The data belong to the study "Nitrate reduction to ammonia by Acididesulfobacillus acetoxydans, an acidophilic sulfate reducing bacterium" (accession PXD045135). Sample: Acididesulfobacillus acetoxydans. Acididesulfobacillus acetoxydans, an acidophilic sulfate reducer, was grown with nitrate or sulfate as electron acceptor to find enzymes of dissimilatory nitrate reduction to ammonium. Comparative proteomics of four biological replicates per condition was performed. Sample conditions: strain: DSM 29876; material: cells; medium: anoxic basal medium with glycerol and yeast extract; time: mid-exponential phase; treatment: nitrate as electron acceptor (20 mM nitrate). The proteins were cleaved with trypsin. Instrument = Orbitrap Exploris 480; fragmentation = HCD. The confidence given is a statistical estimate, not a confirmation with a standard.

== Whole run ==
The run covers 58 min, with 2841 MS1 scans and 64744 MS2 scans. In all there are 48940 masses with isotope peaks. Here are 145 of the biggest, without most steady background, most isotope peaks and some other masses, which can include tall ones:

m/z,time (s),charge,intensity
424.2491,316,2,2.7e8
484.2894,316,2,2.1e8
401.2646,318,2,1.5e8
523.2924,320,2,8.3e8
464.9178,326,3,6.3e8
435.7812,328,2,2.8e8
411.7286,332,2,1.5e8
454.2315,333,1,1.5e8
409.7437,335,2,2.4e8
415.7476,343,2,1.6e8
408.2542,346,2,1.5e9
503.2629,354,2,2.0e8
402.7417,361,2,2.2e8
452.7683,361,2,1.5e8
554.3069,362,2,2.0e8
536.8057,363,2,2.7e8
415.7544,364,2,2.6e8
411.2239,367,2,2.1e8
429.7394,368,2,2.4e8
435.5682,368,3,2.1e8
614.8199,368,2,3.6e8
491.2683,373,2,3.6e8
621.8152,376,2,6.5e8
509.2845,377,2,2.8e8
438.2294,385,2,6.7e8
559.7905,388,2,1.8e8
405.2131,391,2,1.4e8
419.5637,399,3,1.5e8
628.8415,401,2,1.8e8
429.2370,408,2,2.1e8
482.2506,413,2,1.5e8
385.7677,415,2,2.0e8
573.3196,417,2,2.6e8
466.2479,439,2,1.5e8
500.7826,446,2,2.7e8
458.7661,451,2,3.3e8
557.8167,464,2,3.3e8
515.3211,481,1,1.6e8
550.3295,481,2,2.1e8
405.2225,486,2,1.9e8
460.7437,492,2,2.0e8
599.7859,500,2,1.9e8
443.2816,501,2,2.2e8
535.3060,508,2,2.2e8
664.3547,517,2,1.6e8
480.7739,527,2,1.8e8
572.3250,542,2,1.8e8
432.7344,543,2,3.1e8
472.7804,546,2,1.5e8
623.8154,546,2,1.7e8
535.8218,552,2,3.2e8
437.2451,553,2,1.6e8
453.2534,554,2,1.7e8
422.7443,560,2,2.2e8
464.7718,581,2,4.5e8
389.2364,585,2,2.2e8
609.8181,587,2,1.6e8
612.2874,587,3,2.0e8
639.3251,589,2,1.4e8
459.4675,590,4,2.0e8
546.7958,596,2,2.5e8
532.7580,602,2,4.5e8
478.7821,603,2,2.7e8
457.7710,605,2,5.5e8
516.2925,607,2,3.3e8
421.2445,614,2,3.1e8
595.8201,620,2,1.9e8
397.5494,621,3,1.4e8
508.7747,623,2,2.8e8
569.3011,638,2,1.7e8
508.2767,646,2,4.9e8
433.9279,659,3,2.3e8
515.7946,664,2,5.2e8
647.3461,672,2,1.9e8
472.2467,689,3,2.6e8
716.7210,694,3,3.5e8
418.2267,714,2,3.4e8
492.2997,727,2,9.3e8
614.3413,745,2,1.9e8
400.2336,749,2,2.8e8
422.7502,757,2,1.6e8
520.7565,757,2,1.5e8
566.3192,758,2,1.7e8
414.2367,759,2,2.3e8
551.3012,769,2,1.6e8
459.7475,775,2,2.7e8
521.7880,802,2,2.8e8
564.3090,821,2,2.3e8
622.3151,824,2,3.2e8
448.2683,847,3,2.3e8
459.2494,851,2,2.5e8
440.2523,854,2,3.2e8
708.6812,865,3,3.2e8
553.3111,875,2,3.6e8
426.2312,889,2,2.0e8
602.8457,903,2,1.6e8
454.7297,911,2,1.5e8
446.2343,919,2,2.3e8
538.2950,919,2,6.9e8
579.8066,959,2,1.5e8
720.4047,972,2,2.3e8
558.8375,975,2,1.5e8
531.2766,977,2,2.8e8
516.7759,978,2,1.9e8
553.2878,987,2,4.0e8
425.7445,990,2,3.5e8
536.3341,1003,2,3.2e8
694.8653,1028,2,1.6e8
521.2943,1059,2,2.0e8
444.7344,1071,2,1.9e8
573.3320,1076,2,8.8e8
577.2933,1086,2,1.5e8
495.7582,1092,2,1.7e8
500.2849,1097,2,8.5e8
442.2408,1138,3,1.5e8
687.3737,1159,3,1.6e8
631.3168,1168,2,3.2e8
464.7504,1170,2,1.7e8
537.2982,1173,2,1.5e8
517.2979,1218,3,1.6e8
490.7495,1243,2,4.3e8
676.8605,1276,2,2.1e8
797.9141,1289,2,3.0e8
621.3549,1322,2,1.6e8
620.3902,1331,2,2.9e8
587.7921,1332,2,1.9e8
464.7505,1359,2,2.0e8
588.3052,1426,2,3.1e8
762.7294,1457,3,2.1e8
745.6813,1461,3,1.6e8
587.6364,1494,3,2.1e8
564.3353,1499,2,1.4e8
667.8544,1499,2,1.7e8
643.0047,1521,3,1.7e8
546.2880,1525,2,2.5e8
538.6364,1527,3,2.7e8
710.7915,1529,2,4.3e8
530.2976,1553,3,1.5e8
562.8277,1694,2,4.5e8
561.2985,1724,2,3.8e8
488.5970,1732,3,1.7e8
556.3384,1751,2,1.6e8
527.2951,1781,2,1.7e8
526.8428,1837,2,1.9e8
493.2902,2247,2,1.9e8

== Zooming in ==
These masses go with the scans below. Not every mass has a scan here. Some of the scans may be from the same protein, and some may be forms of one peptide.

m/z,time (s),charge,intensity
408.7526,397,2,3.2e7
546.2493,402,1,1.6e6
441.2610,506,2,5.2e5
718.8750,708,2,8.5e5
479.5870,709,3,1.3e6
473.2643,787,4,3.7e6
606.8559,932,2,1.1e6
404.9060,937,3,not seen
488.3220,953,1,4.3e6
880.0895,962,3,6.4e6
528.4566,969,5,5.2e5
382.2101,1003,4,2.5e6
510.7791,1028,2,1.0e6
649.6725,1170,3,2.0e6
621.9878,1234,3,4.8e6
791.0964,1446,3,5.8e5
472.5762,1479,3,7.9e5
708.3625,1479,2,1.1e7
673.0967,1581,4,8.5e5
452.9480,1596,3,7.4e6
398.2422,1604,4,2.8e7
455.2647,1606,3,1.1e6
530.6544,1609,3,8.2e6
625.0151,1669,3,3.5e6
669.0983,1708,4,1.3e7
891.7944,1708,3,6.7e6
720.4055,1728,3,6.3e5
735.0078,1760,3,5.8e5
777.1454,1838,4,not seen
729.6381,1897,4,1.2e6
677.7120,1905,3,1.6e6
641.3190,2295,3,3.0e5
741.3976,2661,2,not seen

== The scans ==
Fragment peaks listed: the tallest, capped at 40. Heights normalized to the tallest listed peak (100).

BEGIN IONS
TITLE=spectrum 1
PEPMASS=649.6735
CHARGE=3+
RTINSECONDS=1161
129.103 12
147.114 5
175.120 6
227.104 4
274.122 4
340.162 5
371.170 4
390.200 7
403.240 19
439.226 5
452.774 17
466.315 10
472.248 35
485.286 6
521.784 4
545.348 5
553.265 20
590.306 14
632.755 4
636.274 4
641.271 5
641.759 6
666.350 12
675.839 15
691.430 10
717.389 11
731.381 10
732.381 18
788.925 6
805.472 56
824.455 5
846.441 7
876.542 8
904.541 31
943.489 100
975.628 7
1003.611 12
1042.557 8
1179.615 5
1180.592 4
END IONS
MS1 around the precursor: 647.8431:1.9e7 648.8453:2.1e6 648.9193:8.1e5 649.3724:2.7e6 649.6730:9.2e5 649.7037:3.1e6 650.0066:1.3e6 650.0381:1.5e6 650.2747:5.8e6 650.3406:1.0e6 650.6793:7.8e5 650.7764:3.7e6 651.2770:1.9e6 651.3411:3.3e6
Assignments:
- 175.120: y1
- 371.170: b5
- 590.306: y10^2+
- 675.839: y12^2+
- 732.381: y13^2+
- 788.925: y14^2+
- 1179.615: y10
Rank 1: AGGNAIIGNPEESKYGLTR
Probability: 90%
Other contenders: none
Further peaks fit a co-eluting peptide: RPVLPGANVVPEGDELKR, 3+, precursor 649.37. Ions: b4 466.315, b7 691.430, y6 717.389, b8 805.472, y7 846.441, b9 904.541, y8 943.489, b10 1003.611, y9 1042.557

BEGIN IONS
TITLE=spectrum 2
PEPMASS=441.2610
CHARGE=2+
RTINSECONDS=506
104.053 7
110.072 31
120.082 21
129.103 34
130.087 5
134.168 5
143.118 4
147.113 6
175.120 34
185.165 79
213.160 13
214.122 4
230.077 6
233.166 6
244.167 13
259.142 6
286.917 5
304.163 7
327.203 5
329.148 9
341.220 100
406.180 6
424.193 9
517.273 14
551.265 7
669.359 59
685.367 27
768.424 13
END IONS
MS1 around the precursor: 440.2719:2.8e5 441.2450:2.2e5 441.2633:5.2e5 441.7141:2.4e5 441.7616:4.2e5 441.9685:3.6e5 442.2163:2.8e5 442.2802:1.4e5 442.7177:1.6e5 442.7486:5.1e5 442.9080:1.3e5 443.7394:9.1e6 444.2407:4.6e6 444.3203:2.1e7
Assignments:
- 129.103: y1-18
- 130.087: y1-17
- 147.113: y1
- 185.165: a2
- 213.160: b2
- 230.077: ND internal
- 244.167: y2
- 327.203: b3
- 329.148: VND internal
- 341.220: y3
- 669.359: y6
- 768.424: y7
Rank 1: LVNDVPPK
Probability: 99%
Other contenders: none

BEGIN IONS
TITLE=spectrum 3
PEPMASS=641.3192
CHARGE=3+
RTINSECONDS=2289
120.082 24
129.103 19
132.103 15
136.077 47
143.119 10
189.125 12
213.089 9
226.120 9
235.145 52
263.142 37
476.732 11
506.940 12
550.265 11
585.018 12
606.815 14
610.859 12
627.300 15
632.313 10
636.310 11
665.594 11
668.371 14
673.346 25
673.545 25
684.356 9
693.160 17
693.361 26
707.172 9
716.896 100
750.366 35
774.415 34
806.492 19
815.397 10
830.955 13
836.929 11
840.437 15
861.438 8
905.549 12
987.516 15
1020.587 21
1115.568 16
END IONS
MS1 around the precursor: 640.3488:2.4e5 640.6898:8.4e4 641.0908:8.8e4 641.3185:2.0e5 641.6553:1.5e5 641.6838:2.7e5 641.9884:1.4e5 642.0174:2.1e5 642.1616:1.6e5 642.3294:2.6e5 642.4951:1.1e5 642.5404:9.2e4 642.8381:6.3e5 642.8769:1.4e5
Assignments:
- 120.082: F immonium
- 132.103: y1
- 189.125: y2
- 476.732: b8^2+
- 550.265: b9^2+
- 627.300: b11-18^2+
- 636.310: b11^2+
- 750.366: b13^2+
- 815.397: b7
Rank 1: RAETLEDHFATLDFSGL
Probability: 90%
Other contenders: none

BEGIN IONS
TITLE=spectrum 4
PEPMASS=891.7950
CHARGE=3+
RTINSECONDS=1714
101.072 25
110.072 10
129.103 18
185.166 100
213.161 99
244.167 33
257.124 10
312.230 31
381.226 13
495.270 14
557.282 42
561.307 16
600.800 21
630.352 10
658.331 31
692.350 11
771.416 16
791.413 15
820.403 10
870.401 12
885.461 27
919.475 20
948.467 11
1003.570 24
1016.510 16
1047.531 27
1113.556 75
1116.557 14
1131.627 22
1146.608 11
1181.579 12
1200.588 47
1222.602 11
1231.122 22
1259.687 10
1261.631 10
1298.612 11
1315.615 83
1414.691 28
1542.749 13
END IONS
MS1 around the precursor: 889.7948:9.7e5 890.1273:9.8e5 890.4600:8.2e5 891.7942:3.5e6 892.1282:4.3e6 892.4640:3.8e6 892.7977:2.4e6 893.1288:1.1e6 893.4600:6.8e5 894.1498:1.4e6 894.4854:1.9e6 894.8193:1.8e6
Assignments:
- 101.072: Q immonium
- 110.072: H immonium
- 129.103: y1-18
- 185.166: a2
- 213.161: b2
- 244.167: y2
- 257.124: QQ internal
- 312.230: b3
- 381.226: y3
- 495.270: y4
- 557.282: y9^2+
- 600.800: y10^2+
- 630.352: b11^2+
- 658.331: y5
- 771.416: y6
- 885.461: y7
- 1003.570: b9
- 1016.510: y8
- 1113.556: y9
- 1131.627: b10
- 1181.579: y20^2+
- 1200.588: y10
- 1222.602: y21-17^2+
- 1231.122: y21^2+
- 1259.687: b11
- 1315.615: y11
- 1414.691: y12
- 1542.749: y13
Rank 1: IVVMKDGFIQQVDSPMNLYNHPK
Probability: 99%
Other contenders: none

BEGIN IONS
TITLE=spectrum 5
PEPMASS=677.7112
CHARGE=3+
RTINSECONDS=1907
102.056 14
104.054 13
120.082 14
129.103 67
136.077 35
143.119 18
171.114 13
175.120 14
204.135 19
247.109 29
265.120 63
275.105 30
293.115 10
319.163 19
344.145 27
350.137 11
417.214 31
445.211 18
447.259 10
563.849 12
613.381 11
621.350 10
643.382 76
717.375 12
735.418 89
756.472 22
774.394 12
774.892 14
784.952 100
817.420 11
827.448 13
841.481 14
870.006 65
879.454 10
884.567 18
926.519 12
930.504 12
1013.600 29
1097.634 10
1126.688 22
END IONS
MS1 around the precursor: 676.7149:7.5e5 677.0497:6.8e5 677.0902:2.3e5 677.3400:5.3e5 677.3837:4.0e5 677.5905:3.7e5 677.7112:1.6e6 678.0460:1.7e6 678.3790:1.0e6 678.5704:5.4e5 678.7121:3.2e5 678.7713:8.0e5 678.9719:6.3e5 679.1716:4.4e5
Assignments:
- 102.056: a1
- 129.103: y1-18
- 136.077: Y immonium
- 143.119: GL-28 internal
- 171.114: GL internal
- 204.135: y2
- 265.120: a2
- 275.105: b2-18
- 293.115: b2
- 319.163: y3
- 344.145: VDE internal
- 350.137: b3
- 445.211: b4-18
- 447.259: y4
- 563.849: y10^2+
- 613.381: y11^2+
- 643.382: y6
- 735.418: y13^2+
- 756.472: y7
- 784.952: y14^2+
- 870.006: y16^2+
- 884.567: y8
- 1013.600: y9
- 1126.688: y10
Rank 1: EYGLVDEVIEKIPVKDGK
Probability: 99%
Other contenders: none

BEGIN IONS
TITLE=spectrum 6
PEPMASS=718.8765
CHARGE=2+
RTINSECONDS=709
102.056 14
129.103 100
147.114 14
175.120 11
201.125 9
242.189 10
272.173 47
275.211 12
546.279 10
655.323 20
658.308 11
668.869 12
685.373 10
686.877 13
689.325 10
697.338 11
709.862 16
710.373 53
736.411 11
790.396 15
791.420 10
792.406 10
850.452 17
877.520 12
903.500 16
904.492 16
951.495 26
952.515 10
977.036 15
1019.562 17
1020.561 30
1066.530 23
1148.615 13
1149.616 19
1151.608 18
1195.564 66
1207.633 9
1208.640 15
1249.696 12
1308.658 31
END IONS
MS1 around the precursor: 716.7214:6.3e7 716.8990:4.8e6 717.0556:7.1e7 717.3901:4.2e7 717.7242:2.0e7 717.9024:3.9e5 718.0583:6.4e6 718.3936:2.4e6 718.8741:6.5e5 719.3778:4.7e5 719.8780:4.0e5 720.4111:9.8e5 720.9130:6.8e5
Assignments:
- 102.056: E immonium
- 175.120: y1
- 242.189: b2
- 709.862: p-18^2+
- 710.373: p-17^2+
- 736.411: y6
- 850.452: y7
- 951.495: y8
- 1066.530: y9
- 1195.564: y10
- 1308.658: y11
Rank 1: KIEDTNSPYITR
Probability: 99%
Other contenders: none

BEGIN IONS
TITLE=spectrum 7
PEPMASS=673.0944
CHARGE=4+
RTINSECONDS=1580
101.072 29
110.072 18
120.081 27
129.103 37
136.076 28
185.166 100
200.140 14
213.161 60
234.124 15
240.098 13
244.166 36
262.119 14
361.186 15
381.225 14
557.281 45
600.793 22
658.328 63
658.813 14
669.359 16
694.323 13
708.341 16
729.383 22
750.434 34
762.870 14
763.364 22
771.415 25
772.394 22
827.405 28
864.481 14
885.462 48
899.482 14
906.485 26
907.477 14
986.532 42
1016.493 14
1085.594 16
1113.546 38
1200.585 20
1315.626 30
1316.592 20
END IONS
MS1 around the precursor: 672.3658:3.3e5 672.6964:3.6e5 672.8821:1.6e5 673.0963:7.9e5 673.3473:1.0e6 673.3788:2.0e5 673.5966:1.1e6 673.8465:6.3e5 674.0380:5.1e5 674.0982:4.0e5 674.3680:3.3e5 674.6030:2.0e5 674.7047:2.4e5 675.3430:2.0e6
Relative to scan 4, the neutral mass is about 15.99 Da heavier. The peaks in common include scan 4's y6, y7, y8, y9, y9^2+, y10, y10^2+ and y11.
Assignments:
- 101.072: Q immonium
- 110.072: H immonium
- 120.081: F immonium
- 129.103: y1-18
- 136.076: Y immonium
- 185.166: a2
- 213.161: b2
- 244.166: y2
- 381.225: y3
- 557.281: y9^2+
- 600.793: y10^2+
- 658.328: y5
- 762.870: y13-18^2+
- 763.364: y13-17^2+
- 771.415: y6
- 885.462: y7
- 906.485: b8
- 1016.493: y8
- 1113.546: y9
- 1200.585: y10
- 1315.626: y11
Rank 1: IVVM[Oxidation]KDGFIQQVDSPMNLYNHPK
Probability: 99%
Other contenders: none

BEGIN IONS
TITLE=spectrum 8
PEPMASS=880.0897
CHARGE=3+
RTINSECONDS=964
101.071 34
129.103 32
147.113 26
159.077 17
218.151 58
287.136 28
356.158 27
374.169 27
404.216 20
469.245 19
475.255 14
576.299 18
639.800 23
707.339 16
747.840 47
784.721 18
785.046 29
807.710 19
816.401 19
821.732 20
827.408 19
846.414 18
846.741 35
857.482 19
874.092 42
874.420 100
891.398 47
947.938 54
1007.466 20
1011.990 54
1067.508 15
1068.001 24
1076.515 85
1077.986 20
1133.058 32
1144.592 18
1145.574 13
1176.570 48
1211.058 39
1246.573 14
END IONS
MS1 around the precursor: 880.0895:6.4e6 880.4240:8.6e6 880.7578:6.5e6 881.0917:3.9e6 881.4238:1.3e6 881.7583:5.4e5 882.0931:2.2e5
Assignments:
- 101.071: Q immonium
- 129.103: y1-18
- 147.113: y1
- 159.077: b2
- 218.151: y2
- 287.136: b3
- 356.158: b4-18
- 374.169: b4
- 404.216: y4
- 469.245: b5-18
- 475.255: y5
- 576.299: y6
- 639.800: y11^2+
- 707.339: y7
- 747.840: y13^2+
- 816.401: b15^2+
- 857.482: b8
- 874.092: p-18^3+
- 874.420: p-17^3+
- 891.398: y16^2+
- 947.938: y17^2+
- 1007.466: y9
- 1011.990: y18^2+
- 1067.508: y19-18^2+
- 1068.001: y19-17^2+
- 1076.515: y19^2+
- 1133.058: y20^2+
- 1144.592: b11
- 1176.570: y21^2+
- 1211.058: b22^2+
- 1246.573: b23^2+
Rank 1: TGQSIEKITADTDRDHYMTAGEAK
Probability: 99%
Other contenders: none

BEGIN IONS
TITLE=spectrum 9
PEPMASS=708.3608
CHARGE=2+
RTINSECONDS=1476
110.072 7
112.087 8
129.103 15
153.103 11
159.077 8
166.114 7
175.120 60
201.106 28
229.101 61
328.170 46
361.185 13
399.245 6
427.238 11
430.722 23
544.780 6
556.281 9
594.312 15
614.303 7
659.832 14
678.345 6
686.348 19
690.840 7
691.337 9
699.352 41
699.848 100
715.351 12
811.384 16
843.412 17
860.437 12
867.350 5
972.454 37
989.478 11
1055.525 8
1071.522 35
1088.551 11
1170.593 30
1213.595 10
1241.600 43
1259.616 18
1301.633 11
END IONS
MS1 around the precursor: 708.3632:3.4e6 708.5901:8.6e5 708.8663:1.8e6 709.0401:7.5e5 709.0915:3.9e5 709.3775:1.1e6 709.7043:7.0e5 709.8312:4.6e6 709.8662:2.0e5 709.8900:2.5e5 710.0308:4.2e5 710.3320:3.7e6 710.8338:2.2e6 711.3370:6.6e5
Assignments:
- 112.087: R-17 immonium
- 175.120: y1
- 201.106: a2
- 229.101: b2
- 328.170: b3
- 361.185: y3
- 399.245: a4
- 427.238: b4
- 430.722: y7^2+
- 544.780: y9^2+
- 556.281: b5
- 594.312: y10^2+
- 614.303: y5-17
- 659.832: y11^2+
- 699.352: p-18^2+
- 699.848: p-17^2+
- 715.351: y6-17
- 843.412: y7-17
- 860.437: y7
- 972.454: y8-17
- 989.478: y8
- 1055.525: b9
- 1071.522: y9-17
- 1088.551: y9
- 1170.593: y10-17
- 1241.600: b11
- 1301.633: y11-17
Rank 1: PMVVEQTNRGER
Probability: 99%
Other contenders: none

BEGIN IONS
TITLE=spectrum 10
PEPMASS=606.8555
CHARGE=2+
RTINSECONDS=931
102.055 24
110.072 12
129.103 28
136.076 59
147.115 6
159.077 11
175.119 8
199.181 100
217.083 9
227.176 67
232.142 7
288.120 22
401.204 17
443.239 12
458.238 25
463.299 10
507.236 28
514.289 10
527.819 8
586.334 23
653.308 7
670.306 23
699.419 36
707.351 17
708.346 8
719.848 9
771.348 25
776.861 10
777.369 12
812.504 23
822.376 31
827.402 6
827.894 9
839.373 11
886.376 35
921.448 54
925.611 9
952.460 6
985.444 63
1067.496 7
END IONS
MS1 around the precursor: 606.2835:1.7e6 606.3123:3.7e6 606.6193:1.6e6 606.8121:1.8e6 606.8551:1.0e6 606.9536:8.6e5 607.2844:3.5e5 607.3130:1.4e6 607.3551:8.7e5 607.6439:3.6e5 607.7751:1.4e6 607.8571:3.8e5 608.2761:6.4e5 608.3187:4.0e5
Assignments:
- 102.055: E immonium
- 159.077: b2
- 175.119: y1
- 232.142: y2
- 288.120: b3
- 401.204: b4
- 458.238: y4
- 463.299: y8^2+
- 514.289: b5
- 527.819: y9^2+
- 586.334: y5
- 699.419: y6
- 812.504: y7
Rank 1: SAELLLKPEGR
Probability: 99%
Other contenders: none
Further peaks fit a co-eluting peptide: IIVDTYGGM[Oxidation]AR, 2+, precursor 606.31. Ions: b2 227.176, y5 507.236, y7 771.348, y8 886.376, y9 985.444

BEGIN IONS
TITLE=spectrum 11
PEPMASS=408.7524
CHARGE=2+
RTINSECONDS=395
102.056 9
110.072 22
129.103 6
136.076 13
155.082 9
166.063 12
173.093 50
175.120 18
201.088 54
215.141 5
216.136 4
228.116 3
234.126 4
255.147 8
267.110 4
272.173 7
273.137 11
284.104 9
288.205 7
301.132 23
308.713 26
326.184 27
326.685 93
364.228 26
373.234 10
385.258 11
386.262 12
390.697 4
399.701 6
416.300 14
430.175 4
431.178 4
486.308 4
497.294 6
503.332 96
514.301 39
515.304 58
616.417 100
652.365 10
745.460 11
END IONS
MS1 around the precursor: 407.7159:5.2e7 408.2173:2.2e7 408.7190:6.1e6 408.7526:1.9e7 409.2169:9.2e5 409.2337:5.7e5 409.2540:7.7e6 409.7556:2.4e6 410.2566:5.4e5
Assignments:
- 102.056: E immonium
- 173.093: a2
- 175.120: y1
- 201.088: b2
- 216.136: SK internal
- 288.205: y2
- 308.713: y5^2+
- 364.228: y6-18^2+
- 373.234: y6^2+
- 416.300: y3
- 486.308: y4-17
- 503.332: y4
- 616.417: y5
- 745.460: y6
Rank 1: AEISKLR
Probability: 99%
Other contenders: none

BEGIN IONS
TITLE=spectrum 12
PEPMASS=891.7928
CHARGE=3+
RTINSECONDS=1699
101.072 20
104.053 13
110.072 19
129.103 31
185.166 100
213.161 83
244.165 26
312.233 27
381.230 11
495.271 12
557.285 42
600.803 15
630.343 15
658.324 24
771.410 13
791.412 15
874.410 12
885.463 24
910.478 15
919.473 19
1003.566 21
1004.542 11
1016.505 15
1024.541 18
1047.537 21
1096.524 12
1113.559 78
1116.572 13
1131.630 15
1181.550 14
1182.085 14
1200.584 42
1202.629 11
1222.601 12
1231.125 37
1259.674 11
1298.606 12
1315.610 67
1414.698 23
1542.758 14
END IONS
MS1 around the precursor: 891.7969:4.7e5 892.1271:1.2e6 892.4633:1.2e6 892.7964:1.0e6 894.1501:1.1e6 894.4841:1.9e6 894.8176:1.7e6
Same precursor as scan 4 and at about the same time. The peaks in common include that scan's y9, y9^2+, y10, y10^2+, y11, y12, y13 and y21^2+.
Assignments:
- 101.072: Q immonium
- 104.053: M immonium
- 110.072: H immonium
- 129.103: y1-18
- 185.166: a2
- 213.161: b2
- 244.165: y2
- 312.233: b3
- 381.230: y3
- 495.271: y4
- 557.285: y9^2+
- 600.803: y10^2+
- 630.343: b11^2+
- 658.324: y5
- 771.410: y6
- 885.463: y7
- 1003.566: b9
- 1016.505: y8
- 1096.524: y9-17
- 1113.559: y9
- 1131.630: b10
- 1181.550: y20^2+
- 1200.584: y10
- 1222.601: y21-17^2+
- 1231.125: y21^2+
- 1259.674: b11
- 1298.606: y11-17
- 1315.610: y11
- 1414.698: y12
- 1542.758: y13
Rank 1: IVVMKDGFIQQVDSPMNLYNHPK
Probability: 99%
Other contenders: none

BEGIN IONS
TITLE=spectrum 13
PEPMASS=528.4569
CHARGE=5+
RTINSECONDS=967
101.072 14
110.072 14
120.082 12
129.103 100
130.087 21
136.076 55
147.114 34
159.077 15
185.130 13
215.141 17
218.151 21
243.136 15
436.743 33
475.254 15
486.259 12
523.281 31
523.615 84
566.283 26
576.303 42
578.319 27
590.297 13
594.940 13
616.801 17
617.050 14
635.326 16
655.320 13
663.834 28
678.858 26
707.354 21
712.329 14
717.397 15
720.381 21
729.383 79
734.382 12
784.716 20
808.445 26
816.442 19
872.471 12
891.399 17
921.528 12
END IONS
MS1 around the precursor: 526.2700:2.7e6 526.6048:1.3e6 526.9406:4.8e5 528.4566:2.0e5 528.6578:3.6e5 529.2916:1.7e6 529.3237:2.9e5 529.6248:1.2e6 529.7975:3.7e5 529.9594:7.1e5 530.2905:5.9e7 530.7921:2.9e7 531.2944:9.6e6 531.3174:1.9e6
The same neutral mass as scan 8, at another charge and at about the same time. The peaks in common include scan 8's b2, y1, y2, y5, y6 and y16^2+.
Assignments:
- 101.072: Q immonium
- 110.072: H immonium
- 129.103: y1-18
- 130.087: y1-17
- 136.076: Y immonium
- 147.114: y1
- 159.077: b2
- 218.151: y2
- 475.254: y5
- 576.303: y6
- 590.297: b16^3+
- 784.716: y21^3+
- 891.399: y16^2+
Rank 1: TGQSIEKITADTDRDHYMTAGEAK
Probability: 90%
Other contenders: none

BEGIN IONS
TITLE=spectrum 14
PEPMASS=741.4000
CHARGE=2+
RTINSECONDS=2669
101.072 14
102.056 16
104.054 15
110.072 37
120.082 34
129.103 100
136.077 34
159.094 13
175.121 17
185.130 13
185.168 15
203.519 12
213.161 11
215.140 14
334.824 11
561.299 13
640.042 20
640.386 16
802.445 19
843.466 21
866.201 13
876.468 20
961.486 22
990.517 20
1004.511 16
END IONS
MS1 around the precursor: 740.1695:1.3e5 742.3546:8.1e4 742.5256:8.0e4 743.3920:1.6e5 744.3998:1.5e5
Assignments: no ion series assigned
Rank 1: no reliable match

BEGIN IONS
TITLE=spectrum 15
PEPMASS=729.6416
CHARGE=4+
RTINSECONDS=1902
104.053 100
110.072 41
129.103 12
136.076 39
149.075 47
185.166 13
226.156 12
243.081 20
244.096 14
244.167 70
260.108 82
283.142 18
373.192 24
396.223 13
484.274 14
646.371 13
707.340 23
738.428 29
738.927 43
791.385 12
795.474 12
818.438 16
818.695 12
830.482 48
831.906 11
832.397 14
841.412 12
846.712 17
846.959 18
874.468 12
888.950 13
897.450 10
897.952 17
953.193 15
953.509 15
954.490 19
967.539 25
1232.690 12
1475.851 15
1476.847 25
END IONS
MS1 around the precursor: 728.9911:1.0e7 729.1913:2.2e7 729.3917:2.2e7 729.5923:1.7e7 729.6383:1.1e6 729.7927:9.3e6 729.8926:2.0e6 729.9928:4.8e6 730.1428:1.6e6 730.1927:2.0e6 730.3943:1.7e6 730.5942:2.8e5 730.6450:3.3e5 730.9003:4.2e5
Assignments:
- 129.103: y1-18
- 136.076: Y immonium
- 283.142: b3-18
- 396.223: b4-18
- 707.340: y7
- 818.438: b15-18^2+
Rank 1: TQALDEQTRNKLLAALQSQVGPYDAGK
Probability: 55%
Other contenders: anything else 45%

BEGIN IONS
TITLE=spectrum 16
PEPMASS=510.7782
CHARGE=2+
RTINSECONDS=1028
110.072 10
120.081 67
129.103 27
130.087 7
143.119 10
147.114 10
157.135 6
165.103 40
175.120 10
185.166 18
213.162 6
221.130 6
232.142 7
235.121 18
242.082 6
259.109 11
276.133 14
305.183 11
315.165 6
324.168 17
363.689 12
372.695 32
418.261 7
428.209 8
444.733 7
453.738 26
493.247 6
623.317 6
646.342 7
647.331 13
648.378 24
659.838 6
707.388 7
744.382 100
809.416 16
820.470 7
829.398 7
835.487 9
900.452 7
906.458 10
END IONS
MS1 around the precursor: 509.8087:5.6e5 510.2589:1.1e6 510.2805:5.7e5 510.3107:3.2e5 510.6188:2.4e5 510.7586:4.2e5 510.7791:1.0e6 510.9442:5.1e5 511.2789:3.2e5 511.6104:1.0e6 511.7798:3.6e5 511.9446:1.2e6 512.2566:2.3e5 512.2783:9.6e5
Assignments:
- 129.103: y1-18
- 130.087: y1-17
- 147.114: y1
- 305.183: y3
- 418.261: y4
- 648.378: y6
Rank 1: GDTVMVITGK
Probability: 90%
Other contenders: none

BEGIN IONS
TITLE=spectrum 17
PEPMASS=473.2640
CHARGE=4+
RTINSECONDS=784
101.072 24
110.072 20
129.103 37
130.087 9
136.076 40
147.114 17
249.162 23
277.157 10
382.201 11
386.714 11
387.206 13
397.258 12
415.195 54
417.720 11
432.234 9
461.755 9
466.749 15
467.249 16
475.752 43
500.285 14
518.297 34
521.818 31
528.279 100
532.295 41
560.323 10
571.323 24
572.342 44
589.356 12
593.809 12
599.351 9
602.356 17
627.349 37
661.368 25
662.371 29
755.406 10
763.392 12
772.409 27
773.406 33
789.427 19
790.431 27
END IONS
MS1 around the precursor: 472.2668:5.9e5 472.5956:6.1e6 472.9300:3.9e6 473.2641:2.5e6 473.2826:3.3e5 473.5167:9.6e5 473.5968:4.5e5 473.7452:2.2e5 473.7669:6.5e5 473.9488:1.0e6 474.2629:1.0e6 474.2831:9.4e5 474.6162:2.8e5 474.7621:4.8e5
Assignments:
- 101.072: Q immonium
- 110.072: H immonium
- 129.103: y1-18
- 130.087: y1-17
- 147.114: y1
- 432.234: b7^2+
- 466.749: b8-18^2+
- 467.249: b8-18^2+ iso1
- 475.752: b8^2+
- 532.295: b9^2+
- 602.356: y6
- 661.368: y13-18^2+
- 790.431: y15-17^2+
Rank 1: RHTRPSQSLPQGGIVEK
Probability: 90%
Other contenders: none
Further peaks fit a co-eluting peptide: REEIVQTYHLK, 3+, precursor 472.59. Ions: y3 397.258, b3 415.195, b4 528.279, y4 560.323, b5 627.349, b6 755.406, y6 789.427

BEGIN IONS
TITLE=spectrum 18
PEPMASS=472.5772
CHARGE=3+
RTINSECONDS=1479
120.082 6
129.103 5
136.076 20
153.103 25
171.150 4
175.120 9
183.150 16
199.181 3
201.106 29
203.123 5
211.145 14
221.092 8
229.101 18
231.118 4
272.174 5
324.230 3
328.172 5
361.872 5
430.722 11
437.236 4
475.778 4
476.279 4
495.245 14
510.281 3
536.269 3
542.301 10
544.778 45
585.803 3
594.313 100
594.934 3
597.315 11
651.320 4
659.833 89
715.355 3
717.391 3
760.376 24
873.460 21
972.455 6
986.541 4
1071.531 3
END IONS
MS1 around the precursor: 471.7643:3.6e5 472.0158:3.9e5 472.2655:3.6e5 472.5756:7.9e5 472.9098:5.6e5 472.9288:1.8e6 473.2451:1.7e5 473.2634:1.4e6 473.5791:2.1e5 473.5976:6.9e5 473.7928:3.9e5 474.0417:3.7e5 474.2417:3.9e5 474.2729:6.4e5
The same neutral mass as scan 9, at another charge and at about the same time. The peaks in common include that scan's b2, b3, y1, y7^2+, y9^2+, y10^2+ and y11^2+.
Assignments:
- 175.120: y1
- 201.106: a2
- 203.123: MV-28 internal
- 229.101: b2
- 231.118: MV internal
- 328.172: b3
- 430.722: y7^2+
- 495.245: y8^2+
- 536.269: y9-17^2+
- 544.778: y9^2+
- 585.803: y10-17^2+
- 594.313: y10^2+
- 651.320: y11-17^2+
- 659.833: y11^2+
- 715.355: y6-17
- 972.455: y8-17
- 1071.531: y9-17
Rank 1: PMVVEQTNRGER
Probability: 99%
Other contenders: none

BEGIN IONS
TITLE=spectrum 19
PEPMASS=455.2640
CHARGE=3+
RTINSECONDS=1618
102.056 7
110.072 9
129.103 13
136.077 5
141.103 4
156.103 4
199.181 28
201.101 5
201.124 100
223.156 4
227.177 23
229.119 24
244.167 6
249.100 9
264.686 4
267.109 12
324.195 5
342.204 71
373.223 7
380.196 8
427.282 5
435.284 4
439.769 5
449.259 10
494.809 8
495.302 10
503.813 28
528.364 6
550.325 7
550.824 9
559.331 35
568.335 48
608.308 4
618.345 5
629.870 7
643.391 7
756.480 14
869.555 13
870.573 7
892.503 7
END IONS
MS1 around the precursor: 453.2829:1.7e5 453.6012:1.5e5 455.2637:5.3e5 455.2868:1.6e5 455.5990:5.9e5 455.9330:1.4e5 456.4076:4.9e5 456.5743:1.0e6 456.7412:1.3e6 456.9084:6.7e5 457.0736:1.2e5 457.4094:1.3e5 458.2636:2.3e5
Assignments:
- 102.056: E immonium
- 110.072: H immonium
- 129.103: y1-18
- 199.181: LL-28 internal
- 201.124: a2
- 227.177: LL internal
- 229.119: b2
- 244.167: y2
- 249.100: EH-18 internal
- 264.686: y4^2+
- 267.109: EH internal
- 342.204: LLD internal
- 380.196: IEH internal
- 435.284: y7^2+
- 449.259: p-18^3+
- 494.809: y8-18^2+
- 495.302: y8-17^2+
- 503.813: y8^2+
- 528.364: y4
- 559.331: y9-18^2+
- 568.335: y9^2+
- 608.308: b5
- 643.391: y5
- 756.480: y6
- 869.555: y7
Rank 1: DIEHLLDRKPK
Probability: 99%
Other contenders: none

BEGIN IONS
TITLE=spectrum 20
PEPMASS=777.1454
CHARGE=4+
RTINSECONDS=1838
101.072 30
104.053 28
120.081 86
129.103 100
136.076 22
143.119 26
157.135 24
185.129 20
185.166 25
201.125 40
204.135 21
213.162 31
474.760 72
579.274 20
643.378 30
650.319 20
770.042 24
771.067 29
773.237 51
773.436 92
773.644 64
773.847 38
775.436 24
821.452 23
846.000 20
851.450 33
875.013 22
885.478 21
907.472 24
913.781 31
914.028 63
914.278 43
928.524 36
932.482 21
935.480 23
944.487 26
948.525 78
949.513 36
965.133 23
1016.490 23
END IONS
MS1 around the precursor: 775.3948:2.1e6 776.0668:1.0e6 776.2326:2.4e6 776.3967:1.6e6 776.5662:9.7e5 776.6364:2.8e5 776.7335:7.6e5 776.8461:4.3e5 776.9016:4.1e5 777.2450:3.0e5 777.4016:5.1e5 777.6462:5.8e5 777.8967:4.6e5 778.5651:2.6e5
Assignments: no ion series assigned
Rank 1: unidentified

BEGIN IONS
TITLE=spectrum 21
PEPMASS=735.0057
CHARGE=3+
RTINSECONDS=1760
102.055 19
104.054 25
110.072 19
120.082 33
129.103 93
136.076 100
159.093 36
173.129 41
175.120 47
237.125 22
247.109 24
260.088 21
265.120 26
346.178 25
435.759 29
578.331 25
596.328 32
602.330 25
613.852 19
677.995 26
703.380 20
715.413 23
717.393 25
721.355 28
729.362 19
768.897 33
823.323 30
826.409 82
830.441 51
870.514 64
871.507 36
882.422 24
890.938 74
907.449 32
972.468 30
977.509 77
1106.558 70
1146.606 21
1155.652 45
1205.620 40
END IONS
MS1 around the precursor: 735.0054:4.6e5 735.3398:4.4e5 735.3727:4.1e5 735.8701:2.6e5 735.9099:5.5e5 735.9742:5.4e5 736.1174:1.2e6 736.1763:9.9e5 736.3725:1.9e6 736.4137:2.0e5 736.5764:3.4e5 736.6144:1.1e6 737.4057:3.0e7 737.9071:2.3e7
Assignments:
- 102.055: E immonium
- 104.054: M immonium
- 136.076: Y immonium
- 159.093: W immonium
- 175.120: y1
- 260.088: b3
- 596.328: y9^2+
- 703.380: y11^2+
- 768.897: y12^2+
- 826.409: y13^2+
- 882.422: y14-17^2+
- 890.938: y14^2+
- 972.468: y15^2+
Rank 1: GDSYEDMVDKSVWQTMRR
Probability: 90%
Other contenders: none
Further peaks fit a co-eluting peptide: YTVEFDLTQPTR, 2+, precursor 735.37. Ions: b2 265.120, y5 602.330, y6 715.413, y7 830.441, y8 977.509, y9 1106.558, y10 1205.620

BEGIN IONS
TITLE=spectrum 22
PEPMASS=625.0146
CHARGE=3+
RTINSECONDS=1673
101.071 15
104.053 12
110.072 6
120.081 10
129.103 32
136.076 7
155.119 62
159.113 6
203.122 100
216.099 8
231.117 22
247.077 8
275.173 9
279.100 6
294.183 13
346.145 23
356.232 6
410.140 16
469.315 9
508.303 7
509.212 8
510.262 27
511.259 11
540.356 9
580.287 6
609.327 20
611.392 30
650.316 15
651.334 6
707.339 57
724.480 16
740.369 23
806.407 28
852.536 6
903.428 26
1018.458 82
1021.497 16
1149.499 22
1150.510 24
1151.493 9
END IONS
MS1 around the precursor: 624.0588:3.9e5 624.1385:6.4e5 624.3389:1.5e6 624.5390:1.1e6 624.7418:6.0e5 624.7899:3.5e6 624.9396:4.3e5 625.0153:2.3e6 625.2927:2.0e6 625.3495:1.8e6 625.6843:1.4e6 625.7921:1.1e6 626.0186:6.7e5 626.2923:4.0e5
Assignments:
- 101.071: Q immonium
- 129.103: y1-18
- 136.076: Y immonium
- 275.173: y3
- 356.232: b3
- 469.315: b4
- 511.259: y10^2+
- 540.356: b5
- 611.392: b6
- 650.316: y6
- 707.339: y7
- 724.480: b7
- 806.407: y8
- 852.536: b8
- 1021.497: y10
Rank 1: NKLLAALQSQVGPYDAGK
Probability: 99%
Other contenders: none
Further peaks fit a co-eluting peptide: VMDYMVSEFK, 2+, precursor 624.79. Ions: b2 231.117, y2 294.183, b3 346.145, b4 509.212, y4 510.262, y5 609.327, y6 740.369, y7 903.428, y8 1018.458, y9 1149.499

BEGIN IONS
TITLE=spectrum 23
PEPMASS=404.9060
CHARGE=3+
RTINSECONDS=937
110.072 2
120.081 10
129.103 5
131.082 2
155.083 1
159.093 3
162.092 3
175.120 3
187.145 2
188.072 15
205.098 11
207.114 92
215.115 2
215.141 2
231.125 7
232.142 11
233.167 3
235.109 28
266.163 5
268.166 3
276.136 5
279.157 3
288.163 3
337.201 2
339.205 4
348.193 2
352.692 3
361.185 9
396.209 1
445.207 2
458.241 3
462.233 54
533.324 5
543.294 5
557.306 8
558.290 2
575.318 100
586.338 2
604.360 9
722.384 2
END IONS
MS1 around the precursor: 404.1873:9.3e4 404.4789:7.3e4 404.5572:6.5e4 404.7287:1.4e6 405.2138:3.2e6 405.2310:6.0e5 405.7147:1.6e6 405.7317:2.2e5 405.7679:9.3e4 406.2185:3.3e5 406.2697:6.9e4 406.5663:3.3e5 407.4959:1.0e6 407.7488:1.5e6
The same neutral mass as scan 10, in a different charge state and at about the same time. Shared peaks include scan 10's y1, y2, y4 and y5.
Assignments:
- 131.082: a2
- 175.120: y1
- 215.115: y2-17
- 232.142: y2
- 361.185: y3
- 458.241: y4
- 586.338: y5
Rank 1: SAELLLKPEGR
Probability: 90%
Other contenders: none

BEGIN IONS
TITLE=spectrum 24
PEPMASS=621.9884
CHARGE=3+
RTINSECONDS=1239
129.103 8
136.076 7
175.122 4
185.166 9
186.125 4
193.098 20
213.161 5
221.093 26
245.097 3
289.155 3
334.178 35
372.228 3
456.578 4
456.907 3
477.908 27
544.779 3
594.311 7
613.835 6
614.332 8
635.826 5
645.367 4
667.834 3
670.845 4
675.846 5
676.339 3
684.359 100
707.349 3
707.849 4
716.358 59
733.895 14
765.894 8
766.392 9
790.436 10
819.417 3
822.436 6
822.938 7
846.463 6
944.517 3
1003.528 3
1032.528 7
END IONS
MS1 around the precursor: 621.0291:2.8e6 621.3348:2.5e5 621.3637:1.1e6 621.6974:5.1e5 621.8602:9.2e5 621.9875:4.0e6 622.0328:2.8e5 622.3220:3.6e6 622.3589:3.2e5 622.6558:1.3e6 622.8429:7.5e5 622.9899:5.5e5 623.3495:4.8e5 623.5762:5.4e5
Against scan 18, the neutral mass is about 448.23 Da heavier. Shared peaks include scan 18's y1, y9^2+ and y10^2+.
Assignments:
- 136.076: Y immonium
- 175.122: y1
- 185.166: LV-28 internal
- 193.098: a2
- 213.161: LV internal
- 221.093: b2
- 245.097: PM[Oxidation] internal
- 334.178: b3
- 544.779: y9^2+
- 594.311: y10^2+
- 667.834: y11^2+
- 684.359: y12-64^2+
- 707.349: y12-18^2+
- 707.849: y12-17^2+
- 716.358: y12^2+
- 733.895: y13-64^2+
- 765.894: y13^2+
- 766.392: y13^2+ iso1
- 790.436: y14-64^2+
- 822.436: y14^2+
- 822.938: y14^2+ iso1
Rank 1: GYLVPM[Oxidation]VVEQTNRGER
Probability: 90%
Other contenders: none

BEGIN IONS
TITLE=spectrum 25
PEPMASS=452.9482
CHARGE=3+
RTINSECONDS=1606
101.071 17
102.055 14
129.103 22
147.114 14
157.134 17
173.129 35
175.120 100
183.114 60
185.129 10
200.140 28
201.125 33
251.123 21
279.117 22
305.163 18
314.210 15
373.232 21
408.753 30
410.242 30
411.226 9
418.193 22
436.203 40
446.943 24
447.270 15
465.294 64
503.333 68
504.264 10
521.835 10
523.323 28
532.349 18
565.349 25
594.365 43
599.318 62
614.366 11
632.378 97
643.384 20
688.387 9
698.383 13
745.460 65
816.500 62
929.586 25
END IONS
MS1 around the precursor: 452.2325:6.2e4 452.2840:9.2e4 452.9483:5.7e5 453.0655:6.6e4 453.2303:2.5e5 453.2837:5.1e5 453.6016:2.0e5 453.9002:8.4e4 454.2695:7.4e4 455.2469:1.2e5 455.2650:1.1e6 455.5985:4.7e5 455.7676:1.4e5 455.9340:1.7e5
Assignments:
- 101.071: a1
- 102.055: E immonium
- 129.103: y1-18
- 147.114: y1
- 157.134: LA-28 internal
- 173.129: SL-28 internal
- 183.114: SL-18 internal
- 185.129: LA internal
- 200.140: a2
- 201.125: SL internal
- 314.210: SLL internal
- 373.232: y6^2+
- 408.753: y7^2+
- 410.242: b4-18
- 411.226: b4-17
- 446.943: p-18^3+
- 447.270: p-17^3+
- 465.294: y8^2+
- 503.333: y4
- 521.835: y9^2+
- 523.323: b5-18
- 565.349: y10^2+
- 594.365: b6-18
- 614.366: y5-18
- 632.378: y5
- 745.460: y6
- 816.500: y7
- 929.586: y8
Rank 1: QVSLLALESIRK
Probability: 99%
Other contenders: none

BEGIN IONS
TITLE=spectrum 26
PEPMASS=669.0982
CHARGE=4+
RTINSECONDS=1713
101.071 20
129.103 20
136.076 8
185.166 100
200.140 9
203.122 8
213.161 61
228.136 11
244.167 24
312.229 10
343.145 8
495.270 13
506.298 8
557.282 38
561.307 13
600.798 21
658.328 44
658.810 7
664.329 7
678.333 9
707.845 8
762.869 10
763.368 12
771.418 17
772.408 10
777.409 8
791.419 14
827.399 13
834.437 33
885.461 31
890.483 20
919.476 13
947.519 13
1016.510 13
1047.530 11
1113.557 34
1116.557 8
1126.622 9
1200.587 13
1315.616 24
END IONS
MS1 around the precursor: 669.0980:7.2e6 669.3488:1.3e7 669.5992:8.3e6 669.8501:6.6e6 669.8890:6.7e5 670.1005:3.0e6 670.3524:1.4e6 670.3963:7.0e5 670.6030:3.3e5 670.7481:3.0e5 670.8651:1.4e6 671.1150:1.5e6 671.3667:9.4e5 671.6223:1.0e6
The same neutral mass as scan 4, in a different charge state and at about the same time. The peaks in common include scan 4's y6, y7, y8, y9, y9^2+, y10, y10^2+ and y11.
Assignments:
- 101.071: Q immonium
- 129.103: y1-18
- 136.076: Y immonium
- 185.166: a2
- 213.161: b2
- 244.167: y2
- 312.229: b3
- 343.145: PMN internal
- 495.270: y4
- 557.282: y9^2+
- 600.798: y10^2+
- 658.328: y5
- 707.845: y12^2+
- 762.869: y13-18^2+
- 763.368: y13-17^2+
- 771.418: y6
- 827.399: y14-17^2+
- 885.461: y7
- 890.483: b8
- 1016.510: y8
- 1113.557: y9
- 1200.587: y10
- 1315.616: y11
Rank 1: IVVMKDGFIQQVDSPMNLYNHPK
Probability: 99%
Other contenders: none
Further peaks fit a co-eluting peptide: GGLYLGLESVSSR, 2+, precursor 669.36. Ions: b3 228.136, b6 561.307, y6 664.329, y7 777.409, y8 834.437, y9 947.519

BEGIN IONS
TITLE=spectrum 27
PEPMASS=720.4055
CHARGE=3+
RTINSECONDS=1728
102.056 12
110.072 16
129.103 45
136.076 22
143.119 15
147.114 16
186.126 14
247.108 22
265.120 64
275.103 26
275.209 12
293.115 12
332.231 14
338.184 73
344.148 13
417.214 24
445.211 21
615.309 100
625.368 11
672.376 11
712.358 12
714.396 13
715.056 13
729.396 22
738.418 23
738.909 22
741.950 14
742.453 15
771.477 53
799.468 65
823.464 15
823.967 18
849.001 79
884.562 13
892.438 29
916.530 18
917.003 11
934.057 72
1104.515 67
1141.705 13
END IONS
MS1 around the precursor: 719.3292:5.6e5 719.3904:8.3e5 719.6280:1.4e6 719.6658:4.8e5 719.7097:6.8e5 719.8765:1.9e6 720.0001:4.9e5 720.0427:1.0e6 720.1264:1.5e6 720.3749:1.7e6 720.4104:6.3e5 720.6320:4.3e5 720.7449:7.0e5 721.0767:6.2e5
Against scan 5, this peptide measures about 128.08 Da heavier. Shared peaks include scan 5's b2. Moved by the same mass, divided by the ion's charge: scan 5's y6 to 771.477 (y7 here), y7 to 884.562 (y8 here), y9 to 1141.705 (y10 here), y13^2+ to 799.468 (y14^2+ here), y14^2+ to 849.001 (y15^2+ here).
Assignments:
- 102.056: a1
- 129.103: y1-18
- 136.076: Y immonium
- 147.114: y1
- 186.126: GK internal
- 265.120: a2
- 275.103: b2-18
- 275.209: y2
- 293.115: b2
- 332.231: y3
- 344.148: VDE internal
- 445.211: b4-18
- 625.368: PVKDGK internal
- 741.950: y13^2+
- 742.453: y13^2+ iso1
- 771.477: y7
- 799.468: y14^2+
- 849.001: y15^2+
- 884.562: y8
- 934.057: y17^2+
- 1141.705: y10
Rank 1: EYGLVDEVIEKIPVKDGKK
Probability: 99%
Other contenders: none

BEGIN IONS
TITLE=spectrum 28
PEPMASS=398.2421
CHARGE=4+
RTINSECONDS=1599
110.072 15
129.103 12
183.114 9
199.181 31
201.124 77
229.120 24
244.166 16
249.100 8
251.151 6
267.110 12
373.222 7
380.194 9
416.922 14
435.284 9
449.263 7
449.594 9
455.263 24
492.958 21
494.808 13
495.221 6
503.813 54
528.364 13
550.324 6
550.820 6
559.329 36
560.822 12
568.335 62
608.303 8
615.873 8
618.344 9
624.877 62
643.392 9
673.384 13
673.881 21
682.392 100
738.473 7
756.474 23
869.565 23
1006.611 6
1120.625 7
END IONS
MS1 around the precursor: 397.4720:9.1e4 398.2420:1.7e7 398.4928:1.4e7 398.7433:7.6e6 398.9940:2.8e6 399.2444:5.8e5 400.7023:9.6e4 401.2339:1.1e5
Relative to scan 19, the neutral mass is about 226.17 Da heavier. The peaks in common include scan 19's y2, y4, y5, y6, y7, y7^2+, y8^2+ and y9^2+.
Assignments:
- 110.072: H immonium
- 129.103: y1-18
- 199.181: a2
- 201.124: LD-28 internal
- 229.120: LD internal
- 244.166: y2
- 249.100: EH-18 internal
- 251.151: HL internal
- 267.110: EH internal
- 380.194: IEH internal
- 416.922: y10^3+
- 435.284: y7^2+
- 455.263: y11^3+
- 492.958: y12^3+
- 494.808: y8-18^2+
- 495.221: DIEH internal
- 503.813: y8^2+
- 528.364: y4
- 559.329: y9-18^2+
- 568.335: y9^2+
- 615.873: y10-18^2+
- 624.877: y10^2+
- 643.392: y5
- 673.384: y11-18^2+
- 673.881: y11-18^2+ iso1
- 682.392: y11^2+
- 756.474: y6
- 869.565: y7
- 1006.611: y8
Rank 1: ILDIEHLLDRKPK
Probability: 99%
Other contenders: none

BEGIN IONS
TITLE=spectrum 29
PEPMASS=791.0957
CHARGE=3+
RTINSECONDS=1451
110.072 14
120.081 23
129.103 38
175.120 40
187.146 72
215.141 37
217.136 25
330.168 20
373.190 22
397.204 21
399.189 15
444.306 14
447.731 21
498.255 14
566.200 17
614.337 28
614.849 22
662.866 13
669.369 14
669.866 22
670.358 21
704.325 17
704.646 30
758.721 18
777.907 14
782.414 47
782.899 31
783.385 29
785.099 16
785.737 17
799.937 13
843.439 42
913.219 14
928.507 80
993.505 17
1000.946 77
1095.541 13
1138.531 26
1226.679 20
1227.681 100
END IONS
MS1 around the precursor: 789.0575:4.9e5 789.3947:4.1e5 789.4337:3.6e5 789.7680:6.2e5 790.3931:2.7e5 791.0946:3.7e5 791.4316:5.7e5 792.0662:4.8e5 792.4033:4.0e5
Assignments:
- 175.120: y1
- 187.146: a2
- 215.141: b2
- 330.168: b3
- 399.189: b4-18
- 498.255: b5-18
- 614.337: y11^2+
- 669.369: y12-18^2+
- 669.866: y12-17^2+
- 785.099: p-18^3+
- 799.937: y15^2+
- 843.439: y16^2+
- 928.507: y18^2+
- 1227.681: y11
Rank 1: TLDSVGLSGSVQPSN[Deamidated]GNKEVLIR
Probability: 55%
Other contenders: TLDSVGLSGSVQPSNGN[Deamidated]KEVLIR 15%; anything else 30%
The peaks do not settle the modification site.

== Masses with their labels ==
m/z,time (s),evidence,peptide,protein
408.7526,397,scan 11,AEISKLR,ABC transporter (A0A8S0Y4S8)
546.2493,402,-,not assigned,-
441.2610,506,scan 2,LVNDVPPK,ABC transporter (A0A8S0Y4S8)
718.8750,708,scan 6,KIEDTNSPYITR,Molybdopterin molybdenumtransferase (A0A8S0W7M0)
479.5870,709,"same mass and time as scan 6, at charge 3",KIEDTNSPYITR,Molybdopterin molybdenumtransferase (A0A8S0W7M0)
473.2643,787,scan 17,RHTRPSQSLPQGGIVEK,rplX
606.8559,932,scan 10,SAELLLKPEGR,lysA
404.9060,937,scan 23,SAELLLKPEGR,lysA
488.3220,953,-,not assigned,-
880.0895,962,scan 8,TGQSIEKITADTDRDHYMTAGEAK,clpP
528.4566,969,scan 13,TGQSIEKITADTDRDHYMTAGEAK,clpP
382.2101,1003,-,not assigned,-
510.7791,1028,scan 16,GDTVMVITGK,rplX
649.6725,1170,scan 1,AGGNAIIGNPEESKYGLTR,lysA
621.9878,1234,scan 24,GYLVPM[Oxidation]VVEQTNRGER,clpP
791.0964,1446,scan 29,TLDSVGLSGSVQPSN[Deamidated]GNKEVLIR (uncertain),"secF, if the peptide is right"
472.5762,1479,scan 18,PMVVEQTNRGER,clpP
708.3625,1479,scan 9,PMVVEQTNRGER,clpP
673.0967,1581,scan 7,IVVM[Oxidation]KDGFIQQVDSPMNLYNHPK,ABC transporter (A0A8S0Y4S8)
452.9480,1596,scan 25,QVSLLALESIRK,Mosc domain protein (A0A8S0VWD2)
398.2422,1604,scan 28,ILDIEHLLDRKPK,ABC transporter (A0A8S0Y4S8)
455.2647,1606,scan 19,DIEHLLDRKPK,ABC transporter (A0A8S0Y4S8)
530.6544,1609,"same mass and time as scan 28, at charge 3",ILDIEHLLDRKPK,ABC transporter (A0A8S0Y4S8)
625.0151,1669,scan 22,NKLLAALQSQVGPYDAGK,secF
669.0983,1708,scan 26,IVVMKDGFIQQVDSPMNLYNHPK,ABC transporter (A0A8S0Y4S8)
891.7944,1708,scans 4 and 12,IVVMKDGFIQQVDSPMNLYNHPK,ABC transporter (A0A8S0Y4S8)
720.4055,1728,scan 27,EYGLVDEVIEKIPVKDGKK,clpP
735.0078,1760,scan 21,GDSYEDMVDKSVWQTMRR,secF
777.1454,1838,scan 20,not assigned,-
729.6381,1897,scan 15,TQALDEQTRNKLLAALQSQVGPYDAGK (uncertain),"secF, if the peptide is right"
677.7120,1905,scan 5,EYGLVDEVIEKIPVKDGK,clpP
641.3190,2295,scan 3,RAETLEDHFATLDFSGL,lysA
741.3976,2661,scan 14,not assigned,-

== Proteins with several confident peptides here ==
- Scans 1, 3, 10 and 23: 3 peptides of Diaminopimelate decarboxylase (lysA, A0A8S0XAF5). These scans cover residues 149-167, 385-395 and 401-417 of its 417 residues.
- Scans 2, 4, 7, 11, 12, 19, 26 and 28: 5 peptides of ABC transporter (DEACI_4028, A0A8S0Y4S8). These scans cover residues 66-73, 120-132, 174-180 and 204-226 of its 366 residues.
- Scans 5, 8, 9, 13, 18, 24 and 27: 5 peptides of ATP-dependent Clp protease proteolytic subunit (clpP, A0A8S0WKV6). These scans cover residues 2-17 and 162-204 of its 206 residues.
- Scans 16 and 17: 2 peptides of Large ribosomal subunit protein uL24 (rplX, A0A8S0WEI2). These scans cover residues 13-22 and 50-66 of its 111 residues.
- Scans 21 and 22: 2 peptides of Protein-export membrane protein SecF (secF, A0A8S0WG93). These scans cover residues 181-198 and 301-318 of its 387 residues. Scans 15 and 29 may belong here too.